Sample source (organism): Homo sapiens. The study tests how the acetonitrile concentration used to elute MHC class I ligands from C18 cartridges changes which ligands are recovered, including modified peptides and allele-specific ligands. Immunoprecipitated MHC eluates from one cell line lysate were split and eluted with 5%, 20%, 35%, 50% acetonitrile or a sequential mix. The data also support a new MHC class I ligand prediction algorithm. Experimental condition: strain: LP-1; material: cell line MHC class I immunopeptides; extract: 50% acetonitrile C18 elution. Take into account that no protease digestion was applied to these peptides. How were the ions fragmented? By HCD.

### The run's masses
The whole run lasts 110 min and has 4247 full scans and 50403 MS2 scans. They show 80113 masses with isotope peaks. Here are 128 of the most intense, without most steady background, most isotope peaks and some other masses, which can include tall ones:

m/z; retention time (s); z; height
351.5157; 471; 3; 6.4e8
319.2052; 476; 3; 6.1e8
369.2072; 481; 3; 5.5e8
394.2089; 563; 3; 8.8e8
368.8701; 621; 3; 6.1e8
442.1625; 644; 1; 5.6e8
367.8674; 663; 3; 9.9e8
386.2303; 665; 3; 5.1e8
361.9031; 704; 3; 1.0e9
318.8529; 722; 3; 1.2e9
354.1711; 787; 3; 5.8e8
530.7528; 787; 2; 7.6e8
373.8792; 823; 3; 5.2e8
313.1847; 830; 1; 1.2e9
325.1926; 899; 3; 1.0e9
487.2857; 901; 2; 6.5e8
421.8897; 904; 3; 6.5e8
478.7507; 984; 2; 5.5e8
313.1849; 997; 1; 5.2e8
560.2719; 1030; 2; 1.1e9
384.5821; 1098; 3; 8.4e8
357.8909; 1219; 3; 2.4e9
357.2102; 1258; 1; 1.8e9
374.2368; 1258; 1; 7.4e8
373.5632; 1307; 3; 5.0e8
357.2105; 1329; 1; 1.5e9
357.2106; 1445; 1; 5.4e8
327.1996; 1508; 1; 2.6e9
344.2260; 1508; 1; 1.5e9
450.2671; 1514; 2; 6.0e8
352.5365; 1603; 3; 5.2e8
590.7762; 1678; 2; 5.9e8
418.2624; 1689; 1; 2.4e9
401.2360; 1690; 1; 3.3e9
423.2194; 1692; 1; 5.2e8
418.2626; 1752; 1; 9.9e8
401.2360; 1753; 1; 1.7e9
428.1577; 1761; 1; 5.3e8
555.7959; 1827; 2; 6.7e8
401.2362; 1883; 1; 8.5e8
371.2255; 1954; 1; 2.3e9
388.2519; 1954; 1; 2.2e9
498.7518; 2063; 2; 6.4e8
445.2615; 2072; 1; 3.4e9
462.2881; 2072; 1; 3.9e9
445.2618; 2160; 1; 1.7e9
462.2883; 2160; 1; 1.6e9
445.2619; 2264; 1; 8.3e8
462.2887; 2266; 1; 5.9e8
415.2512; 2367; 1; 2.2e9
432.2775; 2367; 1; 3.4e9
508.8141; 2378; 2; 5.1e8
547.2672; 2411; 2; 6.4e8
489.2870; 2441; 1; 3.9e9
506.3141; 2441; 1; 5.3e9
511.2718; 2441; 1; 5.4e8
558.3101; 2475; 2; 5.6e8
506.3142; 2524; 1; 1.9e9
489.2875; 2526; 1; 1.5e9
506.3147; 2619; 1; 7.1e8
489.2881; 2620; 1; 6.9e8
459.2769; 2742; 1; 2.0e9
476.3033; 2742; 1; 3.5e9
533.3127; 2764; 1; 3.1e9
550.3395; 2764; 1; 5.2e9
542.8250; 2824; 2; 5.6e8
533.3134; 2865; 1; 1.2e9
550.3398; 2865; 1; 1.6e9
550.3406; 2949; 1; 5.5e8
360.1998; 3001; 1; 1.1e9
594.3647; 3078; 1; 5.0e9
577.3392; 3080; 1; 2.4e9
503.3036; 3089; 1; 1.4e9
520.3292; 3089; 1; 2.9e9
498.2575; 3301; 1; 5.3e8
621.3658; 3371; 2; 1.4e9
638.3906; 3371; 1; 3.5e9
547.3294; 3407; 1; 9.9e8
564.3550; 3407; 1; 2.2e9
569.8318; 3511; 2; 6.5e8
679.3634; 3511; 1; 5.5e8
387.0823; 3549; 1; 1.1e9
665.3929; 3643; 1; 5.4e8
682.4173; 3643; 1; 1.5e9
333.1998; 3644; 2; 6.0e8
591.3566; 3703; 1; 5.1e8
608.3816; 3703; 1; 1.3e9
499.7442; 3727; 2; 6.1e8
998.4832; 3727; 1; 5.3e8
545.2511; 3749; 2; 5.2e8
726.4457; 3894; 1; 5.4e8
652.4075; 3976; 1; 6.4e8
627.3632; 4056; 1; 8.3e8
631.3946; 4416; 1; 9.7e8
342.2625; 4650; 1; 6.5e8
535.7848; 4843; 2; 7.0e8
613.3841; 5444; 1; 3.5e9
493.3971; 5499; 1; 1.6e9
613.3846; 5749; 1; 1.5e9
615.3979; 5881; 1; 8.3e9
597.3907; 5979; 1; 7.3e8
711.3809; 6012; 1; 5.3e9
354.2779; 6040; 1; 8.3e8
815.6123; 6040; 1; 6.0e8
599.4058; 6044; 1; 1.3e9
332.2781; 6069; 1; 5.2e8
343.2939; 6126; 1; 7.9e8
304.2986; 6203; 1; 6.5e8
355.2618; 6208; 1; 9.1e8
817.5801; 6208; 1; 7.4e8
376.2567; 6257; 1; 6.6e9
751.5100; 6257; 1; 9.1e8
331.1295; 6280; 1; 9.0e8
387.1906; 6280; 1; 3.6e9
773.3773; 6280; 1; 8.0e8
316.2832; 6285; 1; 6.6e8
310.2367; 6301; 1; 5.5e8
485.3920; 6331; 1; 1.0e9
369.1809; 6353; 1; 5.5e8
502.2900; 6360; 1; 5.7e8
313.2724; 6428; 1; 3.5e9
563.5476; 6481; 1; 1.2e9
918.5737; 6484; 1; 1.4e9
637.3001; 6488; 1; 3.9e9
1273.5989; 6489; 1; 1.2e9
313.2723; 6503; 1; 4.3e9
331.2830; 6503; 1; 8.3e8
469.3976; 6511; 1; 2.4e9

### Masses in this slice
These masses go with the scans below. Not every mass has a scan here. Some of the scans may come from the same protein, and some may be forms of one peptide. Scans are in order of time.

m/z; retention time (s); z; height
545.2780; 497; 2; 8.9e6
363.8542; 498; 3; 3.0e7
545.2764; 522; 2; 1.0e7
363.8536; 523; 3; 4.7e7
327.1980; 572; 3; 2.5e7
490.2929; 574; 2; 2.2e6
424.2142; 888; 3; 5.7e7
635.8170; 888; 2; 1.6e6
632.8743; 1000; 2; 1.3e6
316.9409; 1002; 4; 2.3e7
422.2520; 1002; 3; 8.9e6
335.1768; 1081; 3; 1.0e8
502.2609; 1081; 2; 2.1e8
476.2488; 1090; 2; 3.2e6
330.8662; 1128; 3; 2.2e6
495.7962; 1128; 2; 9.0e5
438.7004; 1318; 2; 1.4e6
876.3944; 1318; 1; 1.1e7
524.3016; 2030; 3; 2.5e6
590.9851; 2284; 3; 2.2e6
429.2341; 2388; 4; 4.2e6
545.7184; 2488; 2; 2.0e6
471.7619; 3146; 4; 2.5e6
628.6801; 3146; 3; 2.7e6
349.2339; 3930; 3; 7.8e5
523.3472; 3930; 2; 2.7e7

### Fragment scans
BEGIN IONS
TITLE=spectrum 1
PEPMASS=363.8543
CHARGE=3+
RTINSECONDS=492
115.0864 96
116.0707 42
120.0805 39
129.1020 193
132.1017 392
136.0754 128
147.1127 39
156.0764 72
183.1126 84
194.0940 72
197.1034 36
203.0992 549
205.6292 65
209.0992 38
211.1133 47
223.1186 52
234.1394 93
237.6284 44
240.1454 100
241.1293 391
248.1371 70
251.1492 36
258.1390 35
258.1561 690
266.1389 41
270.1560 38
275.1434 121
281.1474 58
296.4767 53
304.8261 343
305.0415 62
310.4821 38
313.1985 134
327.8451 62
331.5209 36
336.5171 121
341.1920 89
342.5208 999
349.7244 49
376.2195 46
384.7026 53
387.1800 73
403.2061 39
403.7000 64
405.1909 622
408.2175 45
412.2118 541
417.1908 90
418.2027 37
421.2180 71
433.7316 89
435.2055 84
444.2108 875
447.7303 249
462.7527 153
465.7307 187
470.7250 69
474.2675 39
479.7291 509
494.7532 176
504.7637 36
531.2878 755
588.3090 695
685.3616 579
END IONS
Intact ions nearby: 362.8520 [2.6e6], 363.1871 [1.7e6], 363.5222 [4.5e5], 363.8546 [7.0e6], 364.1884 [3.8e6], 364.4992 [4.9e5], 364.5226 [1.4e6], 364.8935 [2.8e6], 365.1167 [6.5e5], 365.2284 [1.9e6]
Likeliest peptide: TRM(+15.99)PGGRDAL
Estimated probability: 0.99
Competing matches: none close
From: Collagen alpha-1(VI) chain (COL6A1, P12109)
Peaks accounted for: y1+ at 132.1017; b3-H2O++ at 194.0940; b3++ at 203.0992; b2-H2O+ at 240.1454; b2-NH3+ at 241.1293; b2+ at 258.1561; b3-CH4SO+ at 341.1920; precursor-CH4SO+++ at 342.5208; b3-H2O+ at 387.1800; b3+ at 405.1909; b8-H2O++ at 435.2055; b8++ at 444.2108; y9-CH4SO++ at 462.7527; b9-H2O++ at 470.7250; y4+ at 474.2675; b9++ at 479.7291; y9++ at 494.7532; y5+ at 531.2878; y6+ at 588.3090; y7+ at 685.3616

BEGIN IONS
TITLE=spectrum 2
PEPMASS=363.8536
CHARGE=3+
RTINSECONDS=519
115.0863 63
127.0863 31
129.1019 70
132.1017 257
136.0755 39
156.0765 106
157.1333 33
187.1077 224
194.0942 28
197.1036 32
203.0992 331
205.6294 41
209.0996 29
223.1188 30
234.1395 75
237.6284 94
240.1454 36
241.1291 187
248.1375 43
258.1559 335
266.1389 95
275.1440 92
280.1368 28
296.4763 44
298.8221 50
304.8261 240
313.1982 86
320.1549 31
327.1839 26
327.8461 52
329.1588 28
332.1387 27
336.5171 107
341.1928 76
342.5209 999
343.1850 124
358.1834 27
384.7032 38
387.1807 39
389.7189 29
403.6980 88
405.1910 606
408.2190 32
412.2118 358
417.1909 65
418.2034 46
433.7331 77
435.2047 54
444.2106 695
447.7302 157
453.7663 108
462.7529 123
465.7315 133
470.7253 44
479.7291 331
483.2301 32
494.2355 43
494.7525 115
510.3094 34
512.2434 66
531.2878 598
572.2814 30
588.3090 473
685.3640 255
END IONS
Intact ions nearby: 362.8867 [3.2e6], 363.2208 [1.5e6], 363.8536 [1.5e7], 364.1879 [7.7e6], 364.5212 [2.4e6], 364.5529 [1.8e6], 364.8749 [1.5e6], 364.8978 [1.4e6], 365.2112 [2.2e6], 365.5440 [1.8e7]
The same precursor as scan 1 and at about the same time. The peaks in common include that scan's b3++, b8++, b9++, y1+, y5+, y6+, y7+ and y9++.
Likeliest peptide: TRM(+15.99)PGGRDAL
Estimated probability: 0.99
Competing matches: none close
From: Collagen alpha-1(VI) chain (COL6A1, P12109)
Peaks accounted for: y1+ at 132.1017; b3-H2O++ at 194.0942; b3++ at 203.0992; b2-H2O+ at 240.1454; b2-NH3+ at 241.1291; b2+ at 258.1559; b5++ at 280.1368; int. GRD at 329.1588; b3-CH4SO+ at 341.1928; precursor-CH4SO+++ at 342.5209; y7++ at 343.1850; b3-H2O+ at 387.1807; b3+ at 405.1910; b8-H2O++ at 435.2047; b8++ at 444.2106; y9-CH4SO++ at 462.7529; b9-H2O++ at 470.7253; b9++ at 479.7291; int. PGGRD at 483.2301; y9++ at 494.7525; y5+ at 531.2878; y6+ at 588.3090; y7+ at 685.3640

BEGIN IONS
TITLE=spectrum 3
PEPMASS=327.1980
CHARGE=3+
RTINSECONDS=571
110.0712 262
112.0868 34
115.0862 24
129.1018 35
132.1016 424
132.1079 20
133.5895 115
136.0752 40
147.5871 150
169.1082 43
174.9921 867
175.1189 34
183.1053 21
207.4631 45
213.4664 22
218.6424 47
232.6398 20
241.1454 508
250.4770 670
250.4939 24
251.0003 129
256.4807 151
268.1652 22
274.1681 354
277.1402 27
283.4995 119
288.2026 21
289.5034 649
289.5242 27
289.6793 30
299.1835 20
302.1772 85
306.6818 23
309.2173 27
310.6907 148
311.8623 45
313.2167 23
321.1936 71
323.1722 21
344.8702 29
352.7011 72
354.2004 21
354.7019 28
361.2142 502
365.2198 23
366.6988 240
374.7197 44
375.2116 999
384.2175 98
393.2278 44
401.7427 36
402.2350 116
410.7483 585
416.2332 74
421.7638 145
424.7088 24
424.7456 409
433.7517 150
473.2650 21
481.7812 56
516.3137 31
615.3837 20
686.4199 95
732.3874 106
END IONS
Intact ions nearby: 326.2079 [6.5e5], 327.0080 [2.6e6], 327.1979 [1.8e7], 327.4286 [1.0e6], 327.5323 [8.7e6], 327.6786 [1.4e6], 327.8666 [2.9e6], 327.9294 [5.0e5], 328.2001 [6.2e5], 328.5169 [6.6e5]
Likeliest peptide: HRAVREVL
Estimated probability: 0.99
Competing matches: none close
From: FERM domain-containing protein 8 (FRMD8, Q9BZ67)
Peaks accounted for: immonium H at 110.0712; immonium R-NH3 at 112.0868; y1+ at 132.1016; b2++ at 147.5871; b3++ at 183.1053; b4++ at 232.6398; b2-NH3+ at 277.1402; b5-NH3++ at 302.1772; b5++ at 310.6907; precursor-H2O+++ at 321.1936; b6-NH3++ at 366.6988; b6++ at 375.2116; b7-NH3++ at 416.2332; y7++ at 421.7638; b7++ at 424.7456; y4+ at 516.3137; y5+ at 615.3837; y6+ at 686.4199; b6-NH3+ at 732.3874

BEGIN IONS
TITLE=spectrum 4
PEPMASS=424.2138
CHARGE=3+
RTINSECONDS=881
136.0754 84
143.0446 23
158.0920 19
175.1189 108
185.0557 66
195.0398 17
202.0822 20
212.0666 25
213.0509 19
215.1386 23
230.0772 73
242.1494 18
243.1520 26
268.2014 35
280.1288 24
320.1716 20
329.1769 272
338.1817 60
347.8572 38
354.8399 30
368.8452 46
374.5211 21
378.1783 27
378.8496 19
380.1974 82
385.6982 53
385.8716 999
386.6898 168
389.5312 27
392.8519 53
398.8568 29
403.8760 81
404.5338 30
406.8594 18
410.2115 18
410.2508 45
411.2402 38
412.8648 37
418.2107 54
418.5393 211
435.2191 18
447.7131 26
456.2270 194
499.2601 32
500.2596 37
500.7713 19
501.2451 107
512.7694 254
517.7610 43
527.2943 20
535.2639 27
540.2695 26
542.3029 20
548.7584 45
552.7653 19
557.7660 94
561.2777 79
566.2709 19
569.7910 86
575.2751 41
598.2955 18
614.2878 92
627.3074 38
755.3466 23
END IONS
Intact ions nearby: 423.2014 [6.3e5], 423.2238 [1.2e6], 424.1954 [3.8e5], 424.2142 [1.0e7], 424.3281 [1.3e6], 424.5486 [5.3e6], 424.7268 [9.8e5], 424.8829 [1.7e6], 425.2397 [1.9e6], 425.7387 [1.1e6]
Likeliest peptide: DNLRDRYYR
Estimated probability: 0.99
Competing matches: none close
From: Collagen alpha-1(VI) chain (COL6A1, P12109)
Peaks accounted for: immonium Y at 136.0754; y1-NH3+ at 158.0920; y1+ at 175.1189; a2+ at 202.0822; b2-H2O+ at 212.0666; b2-NH3+ at 213.0509; b2+ at 230.0772; y2-H2O+ at 320.1716; y4++ at 329.1769; y2+ at 338.1817; y7+++ at 347.8572; y5-NH3++ at 378.1783; b6++ at 385.6982; y8+++ at 385.8716; y5++ at 386.6898; precursor-H2O+++ at 418.2107; precursor-NH3+++ at 418.5393; y6-NH3++ at 456.2270; b4+ at 499.2601; y3+ at 501.2451; y7-NH3++ at 512.7694; b8++ at 548.7584; y8-NH3++ at 569.7910; b5+ at 614.2878; y5-NH3+ at 755.3466

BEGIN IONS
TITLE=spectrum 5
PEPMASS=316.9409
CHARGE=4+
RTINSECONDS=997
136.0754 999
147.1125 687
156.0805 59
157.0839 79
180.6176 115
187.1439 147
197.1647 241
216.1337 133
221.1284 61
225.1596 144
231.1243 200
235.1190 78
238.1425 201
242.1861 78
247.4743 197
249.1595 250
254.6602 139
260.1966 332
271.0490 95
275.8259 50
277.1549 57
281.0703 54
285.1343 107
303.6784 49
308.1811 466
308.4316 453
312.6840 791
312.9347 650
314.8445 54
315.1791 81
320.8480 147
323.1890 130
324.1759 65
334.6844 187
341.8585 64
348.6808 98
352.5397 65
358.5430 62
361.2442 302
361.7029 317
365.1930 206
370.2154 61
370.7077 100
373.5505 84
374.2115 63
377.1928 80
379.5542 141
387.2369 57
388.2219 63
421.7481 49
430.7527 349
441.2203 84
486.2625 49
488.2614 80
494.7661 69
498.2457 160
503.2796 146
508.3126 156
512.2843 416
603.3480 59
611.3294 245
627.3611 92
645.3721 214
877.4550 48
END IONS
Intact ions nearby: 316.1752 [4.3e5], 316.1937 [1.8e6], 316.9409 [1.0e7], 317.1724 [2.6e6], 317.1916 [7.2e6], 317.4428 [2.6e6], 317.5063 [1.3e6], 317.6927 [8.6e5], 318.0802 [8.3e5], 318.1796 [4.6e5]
Likeliest peptide: KLYSKHFTLK
Estimated probability: 0.99
Competing matches: none close
From: Glutamate receptor ionotropic, NMDA 2A (GRIN2A, Q12879)
Peaks accounted for: immonium Y at 136.0754; y1+ at 147.1125; int. SK at 216.1337; b2-NH3+ at 225.1596; b2+ at 242.1861; int. LY-CO at 249.1595; y4++ at 254.6602; y2+ at 260.1966; int. LY at 277.1549; int. HF at 285.1343; precursor-NH3++++ at 312.6840; precursor-NH3++++ 13C at 312.9347; y5++ at 323.1890; y8+++ at 341.8585; y3+ at 361.2442; b6-H2O++ at 370.2154; b6-NH3++ at 370.7077; b9+++ at 373.5505; y9+++ at 379.5542; y6++ at 387.2369; b3-NH3+ at 388.2219; y7-H2O++ at 421.7481; y7++ at 430.7527; b8-NH3++ at 494.7661; b8++ at 503.2796; y4+ at 508.3126; y8++ at 512.2843; b5-NH3+ at 603.3480; y5-H2O+ at 627.3611; y5+ at 645.3721

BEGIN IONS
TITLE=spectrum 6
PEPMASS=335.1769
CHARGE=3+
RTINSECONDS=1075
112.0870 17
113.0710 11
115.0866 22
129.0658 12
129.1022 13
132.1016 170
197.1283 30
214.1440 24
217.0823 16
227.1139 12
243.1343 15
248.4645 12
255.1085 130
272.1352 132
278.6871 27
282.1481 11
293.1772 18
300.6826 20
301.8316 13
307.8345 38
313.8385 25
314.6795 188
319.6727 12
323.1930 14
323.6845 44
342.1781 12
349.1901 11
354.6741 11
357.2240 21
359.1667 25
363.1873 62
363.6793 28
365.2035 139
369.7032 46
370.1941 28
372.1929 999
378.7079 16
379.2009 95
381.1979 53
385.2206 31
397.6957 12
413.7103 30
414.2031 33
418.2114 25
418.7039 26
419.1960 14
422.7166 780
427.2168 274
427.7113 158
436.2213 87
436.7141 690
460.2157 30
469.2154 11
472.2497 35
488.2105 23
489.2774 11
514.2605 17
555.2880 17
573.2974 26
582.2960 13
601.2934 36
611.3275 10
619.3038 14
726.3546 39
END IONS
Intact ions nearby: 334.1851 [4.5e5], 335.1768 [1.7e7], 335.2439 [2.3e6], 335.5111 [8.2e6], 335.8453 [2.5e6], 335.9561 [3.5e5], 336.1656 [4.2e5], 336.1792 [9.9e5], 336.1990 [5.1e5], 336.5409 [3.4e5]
Likeliest peptide: DRLSRDEL
Estimated probability: 0.99
Competing matches: none close
From: Collagen alpha-1(VI) chain (COL6A1, P12109)
Peaks accounted for: immonium R-NH3 at 112.0870; y1+ at 132.1016; y2-H2O+ at 243.1343; b2-NH3+ at 255.1085; b2+ at 272.1352; b5++ at 314.6795; a3+ at 357.2240; int. SRD at 359.1667; b6-H2O++ at 363.1873; b6-NH3++ at 363.6793; b6++ at 372.1929; b3+ at 385.2206; b7-H2O++ at 427.7113; b7++ at 436.7141; b4+ at 472.2497; int. SRDE at 488.2105; y4-H2O+ at 514.2605; y5-H2O+ at 601.2934; b5-NH3+ at 611.3275; y5+ at 619.3038; b6-NH3+ at 726.3546

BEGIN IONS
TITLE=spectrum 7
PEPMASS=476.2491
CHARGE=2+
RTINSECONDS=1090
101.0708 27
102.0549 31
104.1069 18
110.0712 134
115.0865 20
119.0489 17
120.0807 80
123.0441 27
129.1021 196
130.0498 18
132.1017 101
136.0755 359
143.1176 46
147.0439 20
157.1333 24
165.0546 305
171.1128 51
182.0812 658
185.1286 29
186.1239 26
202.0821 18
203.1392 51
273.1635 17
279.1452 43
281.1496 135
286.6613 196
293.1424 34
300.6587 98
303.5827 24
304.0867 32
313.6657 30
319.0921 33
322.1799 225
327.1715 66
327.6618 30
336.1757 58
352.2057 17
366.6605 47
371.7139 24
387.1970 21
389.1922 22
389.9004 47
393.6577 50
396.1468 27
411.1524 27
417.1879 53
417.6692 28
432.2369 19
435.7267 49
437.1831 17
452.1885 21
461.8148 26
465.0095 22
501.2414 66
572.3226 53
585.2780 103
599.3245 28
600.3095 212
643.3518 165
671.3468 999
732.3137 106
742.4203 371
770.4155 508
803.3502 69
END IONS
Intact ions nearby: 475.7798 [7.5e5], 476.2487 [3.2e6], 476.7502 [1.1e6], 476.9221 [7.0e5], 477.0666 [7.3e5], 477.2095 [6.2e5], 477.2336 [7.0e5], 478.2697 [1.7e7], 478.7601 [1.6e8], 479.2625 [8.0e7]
Likeliest peptide: TERNVAVY
Estimated probability: 0.99
Competing matches: none close
From: Glycerol-3-phosphate acyltransferase 1, mitochondrial (GPAM, Q9HCL2)
Peaks accounted for: immonium E at 102.0549; immonium Y at 136.0755; int. VA-CO at 143.1176; int. VA at 171.1128; y1+ at 182.0812; y2+ at 281.1496; b5++ at 300.6587; b6-H2O++ at 327.1715; b6-NH3++ at 327.6618; b6++ at 336.1757; b3+ at 387.1970; b4+ at 501.2414; b5+ at 600.3095; a6+ at 643.3518; b6+ at 671.3468; a7+ at 742.4203; b7+ at 770.4155

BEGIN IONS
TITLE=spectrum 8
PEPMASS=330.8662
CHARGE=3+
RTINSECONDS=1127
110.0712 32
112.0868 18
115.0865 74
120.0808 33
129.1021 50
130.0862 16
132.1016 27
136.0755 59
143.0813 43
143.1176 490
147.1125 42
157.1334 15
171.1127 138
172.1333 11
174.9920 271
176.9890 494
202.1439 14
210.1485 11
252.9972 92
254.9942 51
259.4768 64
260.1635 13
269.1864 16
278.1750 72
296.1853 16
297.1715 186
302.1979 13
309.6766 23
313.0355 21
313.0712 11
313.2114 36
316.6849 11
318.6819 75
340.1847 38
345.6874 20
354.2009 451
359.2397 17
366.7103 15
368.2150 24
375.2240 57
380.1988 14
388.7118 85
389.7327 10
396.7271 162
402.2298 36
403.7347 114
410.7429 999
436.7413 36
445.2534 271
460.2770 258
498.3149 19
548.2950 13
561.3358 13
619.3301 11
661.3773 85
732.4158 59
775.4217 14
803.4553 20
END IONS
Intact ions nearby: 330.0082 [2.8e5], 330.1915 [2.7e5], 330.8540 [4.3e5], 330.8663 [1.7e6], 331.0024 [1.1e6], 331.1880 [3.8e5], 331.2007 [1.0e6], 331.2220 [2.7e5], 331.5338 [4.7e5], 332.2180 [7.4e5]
Likeliest peptide: AVAAYRRAL
Estimated probability: 0.99
Competing matches: none close
From: Peroxisomal targeting signal 1 receptor (PEX5, P50542)
Peaks accounted for: immonium R-NH3 at 112.0868; int. AA-CO at 115.0865; y1+ at 132.1016; immonium Y at 136.0755; int. AA at 143.0813; a2+ at 143.1176; b2+ at 171.1127; int. RR at 313.2114; y3+ at 359.2397; y6-NH3++ at 366.7103; y6++ at 375.2240; y7-NH3++ at 402.2298; y7++ at 410.7429; y8++ at 460.2770; y4-NH3+ at 498.3149; y5-NH3+ at 661.3773; y6-NH3+ at 732.4158; y7-NH3+ at 803.4553

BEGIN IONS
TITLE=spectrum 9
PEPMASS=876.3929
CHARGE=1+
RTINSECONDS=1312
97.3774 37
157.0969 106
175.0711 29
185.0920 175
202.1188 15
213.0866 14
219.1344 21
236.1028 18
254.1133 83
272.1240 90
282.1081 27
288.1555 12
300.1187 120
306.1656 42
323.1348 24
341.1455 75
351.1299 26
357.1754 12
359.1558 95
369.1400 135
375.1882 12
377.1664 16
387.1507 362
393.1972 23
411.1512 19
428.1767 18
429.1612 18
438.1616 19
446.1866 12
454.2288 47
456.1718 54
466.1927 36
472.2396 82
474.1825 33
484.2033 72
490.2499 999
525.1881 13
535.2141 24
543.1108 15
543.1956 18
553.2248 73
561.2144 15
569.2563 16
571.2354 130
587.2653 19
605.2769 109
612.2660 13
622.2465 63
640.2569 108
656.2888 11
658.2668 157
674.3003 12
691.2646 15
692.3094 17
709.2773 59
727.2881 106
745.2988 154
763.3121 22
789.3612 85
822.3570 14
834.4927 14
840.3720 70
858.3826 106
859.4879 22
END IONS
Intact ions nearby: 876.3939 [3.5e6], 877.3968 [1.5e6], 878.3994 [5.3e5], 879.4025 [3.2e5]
Likeliest peptide: SPSDPSSSL
Estimated probability: 0.99
Competing matches: none close
From: FERM domain-containing protein 8 (FRMD8, Q9BZ67)
Peaks accounted for: a2+ at 157.0969; int. SS at 175.0711; b2+ at 185.0920; int. DP at 213.0866; y2+ at 219.1344; b3+ at 272.1240; int. PSD-H2O at 282.1081; y3-H2O+ at 288.1555; int. PSD at 300.1187; y3+ at 306.1656; a4+ at 359.1558; b4-H2O+ at 369.1400; y4-H2O+ at 375.1882; b4+ at 387.1507; y4+ at 393.1972; b5-H2O+ at 466.1927; y5-H2O+ at 472.2396; b5+ at 484.2033; y5+ at 490.2499; b6-H2O+ at 553.2248; b6+ at 571.2354; y6-H2O+ at 587.2653; y6+ at 605.2769; b7-H2O+ at 640.2569; b7+ at 658.2668; y7-H2O+ at 674.3003; y7+ at 692.3094; b8-H2O+ at 727.2881; b8+ at 745.2988; y8+ at 789.3612; precursor-H2O+ at 858.3826

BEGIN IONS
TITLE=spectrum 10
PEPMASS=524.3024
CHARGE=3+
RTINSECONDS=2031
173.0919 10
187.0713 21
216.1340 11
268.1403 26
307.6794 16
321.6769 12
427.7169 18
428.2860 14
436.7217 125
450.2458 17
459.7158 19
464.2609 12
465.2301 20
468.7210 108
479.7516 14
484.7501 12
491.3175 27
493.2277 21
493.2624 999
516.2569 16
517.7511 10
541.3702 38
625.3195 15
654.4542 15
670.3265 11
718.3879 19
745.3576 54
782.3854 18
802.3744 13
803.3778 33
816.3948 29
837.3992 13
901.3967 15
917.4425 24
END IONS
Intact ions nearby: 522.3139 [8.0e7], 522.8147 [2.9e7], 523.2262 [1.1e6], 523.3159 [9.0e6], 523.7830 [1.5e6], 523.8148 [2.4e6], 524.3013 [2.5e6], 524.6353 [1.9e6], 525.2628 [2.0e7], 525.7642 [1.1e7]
Likeliest peptide: SKLVIITAGARQQEG
Estimated probability: 0.90
Competing matches: none close
From: L-lactate dehydrogenase A chain (LDHA, P00338)
Peaks accounted for: y2-H2O+ at 187.0713; b2+ at 216.1340; b4+ at 428.2860; b5+ at 541.3702; b6+ at 654.4542; y6-H2O+ at 670.3265; y7+ at 745.3576; y8+ at 816.3948; y9+ at 917.4425

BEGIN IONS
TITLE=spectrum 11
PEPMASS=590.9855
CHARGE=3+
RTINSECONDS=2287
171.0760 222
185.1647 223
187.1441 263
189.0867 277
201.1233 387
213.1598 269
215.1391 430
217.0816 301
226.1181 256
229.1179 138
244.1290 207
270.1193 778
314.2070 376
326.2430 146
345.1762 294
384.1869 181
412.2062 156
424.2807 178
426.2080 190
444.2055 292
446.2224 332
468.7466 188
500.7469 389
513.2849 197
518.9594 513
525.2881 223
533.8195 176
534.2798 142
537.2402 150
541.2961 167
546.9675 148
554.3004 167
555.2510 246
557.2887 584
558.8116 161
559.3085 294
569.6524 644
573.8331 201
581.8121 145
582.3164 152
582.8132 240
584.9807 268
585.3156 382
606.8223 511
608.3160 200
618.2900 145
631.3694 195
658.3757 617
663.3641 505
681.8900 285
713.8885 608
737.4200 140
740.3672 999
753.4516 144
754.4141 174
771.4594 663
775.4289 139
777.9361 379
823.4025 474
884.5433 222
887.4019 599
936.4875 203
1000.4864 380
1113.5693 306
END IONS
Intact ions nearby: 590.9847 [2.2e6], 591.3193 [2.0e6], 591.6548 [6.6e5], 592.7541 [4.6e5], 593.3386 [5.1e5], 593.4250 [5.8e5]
Likeliest peptide: TDKTLVLLM(+15.99)GKEGVHGG
Estimated probability: 0.99
Competing matches: none close
From: Profilin-1 (PFN1, P07737)
Peaks accounted for: int. LV-CO at 185.1647; int. TL-CO at 187.1441; a2+ at 189.0867; int. LV at 213.1598; int. TL at 215.1391; b2+ at 217.0816; int. DK at 244.1290; y3+ at 270.1193; int. TLV at 314.2070; int. LVL at 326.2430; b3+ at 345.1762; y9-CH4SO++ at 412.2062; y5+ at 426.2080; y9++ at 444.2055; b4+ at 446.2224; y10-CH4SO++ at 468.7466; y10++ at 500.7469; y15+++ at 518.9594; y11-CH4SO++ at 525.2881; y6-H2O+ at 537.2402; b5-H2O+ at 541.2961; y6+ at 555.2510; y11++ at 557.2887; b5+ at 559.3085; precursor-CH4SO+++ at 569.6524; precursor-H2O+++ at 584.9807; precursor-H2O+++ 13C at 585.3156; y12++ at 606.8223; y13-CH4SO++ at 631.3694; b6+ at 658.3757; y13++ at 663.3641; y14-CH4SO++ at 681.8900; y14++ at 713.8885; y8+ at 740.3672; b7-H2O+ at 753.4516; b7+ at 771.4594; y15++ at 777.9361; y9-CH4SO+ at 823.4025; b8+ at 884.5433; y9+ at 887.4019; y10-CH4SO+ at 936.4875; y10+ at 1000.4864; y11+ at 1113.5693

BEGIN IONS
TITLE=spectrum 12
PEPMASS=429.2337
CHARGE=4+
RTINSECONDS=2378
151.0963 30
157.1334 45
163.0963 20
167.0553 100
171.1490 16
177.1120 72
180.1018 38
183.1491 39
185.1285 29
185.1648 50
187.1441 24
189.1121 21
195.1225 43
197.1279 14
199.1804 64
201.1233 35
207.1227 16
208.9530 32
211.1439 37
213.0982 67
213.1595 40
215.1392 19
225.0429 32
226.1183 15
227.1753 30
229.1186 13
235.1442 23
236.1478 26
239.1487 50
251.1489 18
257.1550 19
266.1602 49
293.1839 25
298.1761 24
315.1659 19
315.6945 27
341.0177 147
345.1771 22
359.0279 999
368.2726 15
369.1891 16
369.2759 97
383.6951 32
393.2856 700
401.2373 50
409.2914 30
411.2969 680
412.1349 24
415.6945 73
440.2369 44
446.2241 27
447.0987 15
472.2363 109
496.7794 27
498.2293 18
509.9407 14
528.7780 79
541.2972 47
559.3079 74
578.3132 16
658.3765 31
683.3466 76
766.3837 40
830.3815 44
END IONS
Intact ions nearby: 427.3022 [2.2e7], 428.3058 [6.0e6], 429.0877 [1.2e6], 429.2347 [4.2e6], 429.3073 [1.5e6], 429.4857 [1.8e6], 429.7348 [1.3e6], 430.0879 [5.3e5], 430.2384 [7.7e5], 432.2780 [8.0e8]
Compared with scan 11, the neutral mass is about 57.03 Da lighter. Shared peaks include scan 11's b3+, b4+, b5+ and b6+. Shifted by that mass, divided by the ion's charge: that scan's y5+ to 369.1891 (y4+ here), y6+ to 498.2293 (y5+ here), y8+ to 683.3466 (y7+ here), y9+ to 830.3815 (y8+ here), y9++ to 415.6945 (y8++ here).
Likeliest peptide: TDKTLVLLM(+15.99)GKEGVHG
Estimated probability: 0.99
Competing matches: none close
From: Profilin-1 (PFN1, P07737)
Peaks accounted for: y2+ at 213.0982; b3+ at 345.1771; y4+ at 369.1891; y8-CH4SO++ at 383.6951; y8++ at 415.6945; y9-CH4SO++ at 440.2369; b4+ at 446.2241; y9++ at 472.2363; y10-CH4SO++ at 496.7794; y5+ at 498.2293; y10++ at 528.7780; b5-H2O+ at 541.2972; b5+ at 559.3079; y11++ at 578.3132; b6+ at 658.3765; y7+ at 683.3466; y8-CH4SO+ at 766.3837; y8+ at 830.3815

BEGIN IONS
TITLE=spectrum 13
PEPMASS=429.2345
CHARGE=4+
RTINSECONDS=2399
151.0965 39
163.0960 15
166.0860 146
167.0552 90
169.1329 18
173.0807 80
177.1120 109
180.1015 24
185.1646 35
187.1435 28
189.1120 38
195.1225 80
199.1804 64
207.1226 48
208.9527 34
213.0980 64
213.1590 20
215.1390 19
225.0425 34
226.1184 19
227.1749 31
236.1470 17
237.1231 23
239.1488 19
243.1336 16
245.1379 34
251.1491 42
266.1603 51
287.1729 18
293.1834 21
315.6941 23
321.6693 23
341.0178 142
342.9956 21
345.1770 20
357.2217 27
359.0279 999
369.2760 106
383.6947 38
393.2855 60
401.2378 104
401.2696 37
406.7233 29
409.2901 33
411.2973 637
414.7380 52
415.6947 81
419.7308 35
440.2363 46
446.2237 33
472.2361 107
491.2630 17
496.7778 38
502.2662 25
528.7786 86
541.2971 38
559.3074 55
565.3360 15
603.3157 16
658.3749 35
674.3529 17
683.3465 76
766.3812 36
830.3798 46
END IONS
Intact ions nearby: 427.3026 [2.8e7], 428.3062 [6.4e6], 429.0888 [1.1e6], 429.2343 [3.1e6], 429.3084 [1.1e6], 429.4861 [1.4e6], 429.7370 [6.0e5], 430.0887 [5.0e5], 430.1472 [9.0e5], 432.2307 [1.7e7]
Same precursor as scan 12 and at about the same time. Shared peaks include that scan's b5+, b6+, y2+, y7+, y8+, y8++, y9++ and y10++.
Likeliest peptide: TDKTLVLLM(+15.99)GKEGVHG
Estimated probability: 0.90
Competing matches: none close
From: Profilin-1 (PFN1, P07737)
Peaks accounted for: y2+ at 213.0980; b3+ at 345.1770; y8-CH4SO++ at 383.6947; y8++ at 415.6947; y9-CH4SO++ at 440.2363; b4+ at 446.2237; y9++ at 472.2361; y10-CH4SO++ at 496.7778; y10++ at 528.7786; b5-H2O+ at 541.2971; b5+ at 559.3074; b6+ at 658.3749; y7+ at 683.3465; y8-CH4SO+ at 766.3812; y8+ at 830.3798

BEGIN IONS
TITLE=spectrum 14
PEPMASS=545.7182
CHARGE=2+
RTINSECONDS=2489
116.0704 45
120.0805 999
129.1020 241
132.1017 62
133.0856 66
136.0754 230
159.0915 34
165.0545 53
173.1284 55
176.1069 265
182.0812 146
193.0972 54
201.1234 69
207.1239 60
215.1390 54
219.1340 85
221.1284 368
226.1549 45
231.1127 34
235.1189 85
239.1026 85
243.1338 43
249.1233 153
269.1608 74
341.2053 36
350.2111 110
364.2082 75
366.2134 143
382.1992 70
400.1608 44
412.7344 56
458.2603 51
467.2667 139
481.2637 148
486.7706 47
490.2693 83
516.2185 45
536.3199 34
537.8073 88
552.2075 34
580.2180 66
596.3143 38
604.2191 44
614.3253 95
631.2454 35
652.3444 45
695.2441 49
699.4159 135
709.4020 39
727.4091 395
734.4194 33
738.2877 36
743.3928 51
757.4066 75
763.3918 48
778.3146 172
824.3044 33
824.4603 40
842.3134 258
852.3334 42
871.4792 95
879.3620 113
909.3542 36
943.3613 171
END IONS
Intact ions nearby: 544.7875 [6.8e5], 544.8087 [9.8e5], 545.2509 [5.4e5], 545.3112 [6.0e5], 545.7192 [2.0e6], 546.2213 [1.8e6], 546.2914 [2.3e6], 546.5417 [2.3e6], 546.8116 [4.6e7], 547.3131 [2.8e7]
Likeliest peptide: FTFDHGM(+15.99)GY
Estimated probability: 0.99
Competing matches: none close
From: F-box only protein 11 (FBXO11, Q86XK2)
Peaks accounted for: immonium F at 120.0805; immonium Y at 136.0754; y1+ at 182.0812; a2+ at 221.1284; b2-H2O+ at 231.1127; y2+ at 239.1026; b2+ at 249.1233; int. FDH at 400.1608; y5-CH4SO+ at 516.2185; y5+ at 580.2180; y6-CH4SO+ at 631.2454; y6+ at 695.2441; y7-CH4SO+ at 778.3146; y7-H2O+ at 824.3044; y7+ at 842.3134; b7+ at 852.3334; y8-CH4SO+ at 879.3620; b8+ at 909.3542; y8+ at 943.3613

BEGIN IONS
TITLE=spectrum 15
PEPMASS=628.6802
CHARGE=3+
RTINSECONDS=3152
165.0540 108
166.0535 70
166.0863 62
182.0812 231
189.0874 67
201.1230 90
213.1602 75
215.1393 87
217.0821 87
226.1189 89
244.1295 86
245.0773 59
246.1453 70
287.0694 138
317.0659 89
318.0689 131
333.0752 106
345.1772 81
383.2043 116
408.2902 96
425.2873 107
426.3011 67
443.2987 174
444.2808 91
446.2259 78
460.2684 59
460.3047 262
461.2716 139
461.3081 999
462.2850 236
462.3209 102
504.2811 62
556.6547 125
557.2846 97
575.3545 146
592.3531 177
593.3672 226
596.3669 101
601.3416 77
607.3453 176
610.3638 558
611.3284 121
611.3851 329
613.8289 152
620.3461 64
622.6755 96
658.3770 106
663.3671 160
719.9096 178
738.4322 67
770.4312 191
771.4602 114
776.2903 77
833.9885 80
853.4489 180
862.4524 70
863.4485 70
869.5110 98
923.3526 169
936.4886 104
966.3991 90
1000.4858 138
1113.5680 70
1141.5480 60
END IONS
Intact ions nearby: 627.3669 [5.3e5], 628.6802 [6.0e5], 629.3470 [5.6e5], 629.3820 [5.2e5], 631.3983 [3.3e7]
Compared with scan 11, this peptide measures about 113.08 Da heavier. Shared peaks include scan 11's b2+, b3+, b4+, b6+ and b7+. Moved by the same mass, divided by the ion's charge: that scan's y3+ to 383.2043 (y4+ here), y8+ to 853.4489 (y9+ here), y9+ to 1000.4858 (y10+ here), y10+ to 1113.5680 (y11+ here), y10++ to 557.2846 (y11++ here).
Likeliest peptide: TDKTLVLLM(+15.99)GKEGVHGGL
Estimated probability: 0.99
Competing matches: none close
From: Profilin-1 (PFN1, P07737)
Peaks accounted for: a2+ at 189.0874; b2+ at 217.0821; y3+ at 246.1453; b3+ at 345.1772; y4+ at 383.2043; b4+ at 446.2259; y16+++ at 556.6547; y11++ at 557.2846; precursor-CH4SO+++ at 607.3453; y12++ at 613.8289; precursor-H2O+++ at 622.6755; b6+ at 658.3770; y13++ at 663.3671; y14++ at 719.9096; y15-CH4SO++ at 738.4322; y15++ at 770.4312; b7+ at 771.4602; y9+ at 853.4489; y10-CH4SO+ at 936.4886; y10+ at 1000.4858; y11+ at 1113.5680

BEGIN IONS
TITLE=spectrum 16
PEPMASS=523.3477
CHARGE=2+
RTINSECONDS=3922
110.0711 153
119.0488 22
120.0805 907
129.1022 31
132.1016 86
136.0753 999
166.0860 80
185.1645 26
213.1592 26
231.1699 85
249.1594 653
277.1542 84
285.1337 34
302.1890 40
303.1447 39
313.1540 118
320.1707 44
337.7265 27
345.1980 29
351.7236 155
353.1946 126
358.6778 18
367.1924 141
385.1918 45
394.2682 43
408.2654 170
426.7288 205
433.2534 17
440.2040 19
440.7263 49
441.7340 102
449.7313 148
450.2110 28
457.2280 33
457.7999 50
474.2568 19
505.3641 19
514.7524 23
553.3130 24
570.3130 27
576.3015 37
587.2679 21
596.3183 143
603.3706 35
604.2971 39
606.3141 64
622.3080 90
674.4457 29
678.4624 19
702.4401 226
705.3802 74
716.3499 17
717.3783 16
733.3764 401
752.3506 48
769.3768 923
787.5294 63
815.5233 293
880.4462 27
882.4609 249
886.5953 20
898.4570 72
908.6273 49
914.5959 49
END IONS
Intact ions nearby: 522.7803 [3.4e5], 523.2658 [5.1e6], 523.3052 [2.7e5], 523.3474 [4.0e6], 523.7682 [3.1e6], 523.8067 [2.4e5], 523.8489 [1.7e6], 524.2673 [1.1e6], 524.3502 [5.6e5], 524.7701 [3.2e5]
Likeliest peptide: HPRLVVIVL
Estimated probability: 0.98
Competing matches: none close
From: Glutamate receptor ionotropic, NMDA 2A (GRIN2A, Q12879)
Peaks accounted for: immonium H at 110.0711; y1+ at 132.1016; y2-H2O+ at 213.1592; y2+ at 231.1699; b5++ at 302.1890; b6++ at 351.7236; b7++ at 408.2654; b8++ at 457.7999; b5+ at 603.3706; a6+ at 674.4457; b6+ at 702.4401; a7+ at 787.5294; b7+ at 815.5233; a8+ at 886.5953; y8+ at 908.6273; b8+ at 914.5959

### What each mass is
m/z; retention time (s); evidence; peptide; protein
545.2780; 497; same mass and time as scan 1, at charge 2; TRM(+15.99)PGGRDAL; COL6A1
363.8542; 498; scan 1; TRM(+15.99)PGGRDAL; COL6A1
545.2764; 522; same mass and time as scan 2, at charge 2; TRM(+15.99)PGGRDAL; COL6A1
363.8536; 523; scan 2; TRM(+15.99)PGGRDAL; COL6A1
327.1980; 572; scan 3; HRAVREVL; FRMD8
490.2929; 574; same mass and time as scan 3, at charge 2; HRAVREVL; FRMD8
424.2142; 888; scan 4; DNLRDRYYR; COL6A1
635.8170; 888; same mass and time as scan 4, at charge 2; DNLRDRYYR; COL6A1
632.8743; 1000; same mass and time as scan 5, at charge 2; KLYSKHFTLK; GRIN2A
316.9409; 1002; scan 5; KLYSKHFTLK; GRIN2A
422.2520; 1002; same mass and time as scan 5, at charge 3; KLYSKHFTLK; GRIN2A
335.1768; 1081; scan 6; DRLSRDEL; COL6A1
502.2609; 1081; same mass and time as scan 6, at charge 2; DRLSRDEL; COL6A1
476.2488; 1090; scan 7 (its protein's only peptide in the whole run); TERNVAVY; GPAM (rests on one peptide)
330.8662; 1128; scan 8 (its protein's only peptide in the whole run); AVAAYRRAL; PEX5 (rests on one peptide)
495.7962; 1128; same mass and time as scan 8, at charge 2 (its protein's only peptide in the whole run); AVAAYRRAL; PEX5 (rests on one peptide)
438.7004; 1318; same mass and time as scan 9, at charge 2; SPSDPSSSL; FRMD8
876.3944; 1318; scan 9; SPSDPSSSL; FRMD8
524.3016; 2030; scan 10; SKLVIITAGARQQEG; LDHA
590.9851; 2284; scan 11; TDKTLVLLM(+15.99)GKEGVHGG; PFN1
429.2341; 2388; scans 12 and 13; TDKTLVLLM(+15.99)GKEGVHG; PFN1
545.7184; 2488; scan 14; FTFDHGM(+15.99)GY; FBXO11
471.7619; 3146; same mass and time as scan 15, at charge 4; TDKTLVLLM(+15.99)GKEGVHGGL; PFN1
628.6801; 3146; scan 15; TDKTLVLLM(+15.99)GKEGVHGGL; PFN1
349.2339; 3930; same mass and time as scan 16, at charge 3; HPRLVVIVL; GRIN2A
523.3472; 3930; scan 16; HPRLVVIVL; GRIN2A

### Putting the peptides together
- Scans 1, 2, 4 and 6: 3 peptides of Collagen alpha-1(VI) chain (COL6A1, P12109). These scans cover residues 71-79, 104-113 and 643-650 of its 1028 residues.
- Scans 3 and 9: 2 peptides of FERM domain-containing protein 8 (FRMD8, Q9BZ67). These scans cover residues 58-65 and 387-395 of its 464 residues.
- Scans 5 and 16: 2 peptides of Glutamate receptor ionotropic, NMDA 2A (GRIN2A, Q12879). These scans cover residues 358-366 and 1185-1194 of its 1464 residues.
- Scans 11, 12, 13 and 15: 3 peptides of Profilin-1 (PFN1, P07737). These scans cover residues 106-123 of its 140 residues.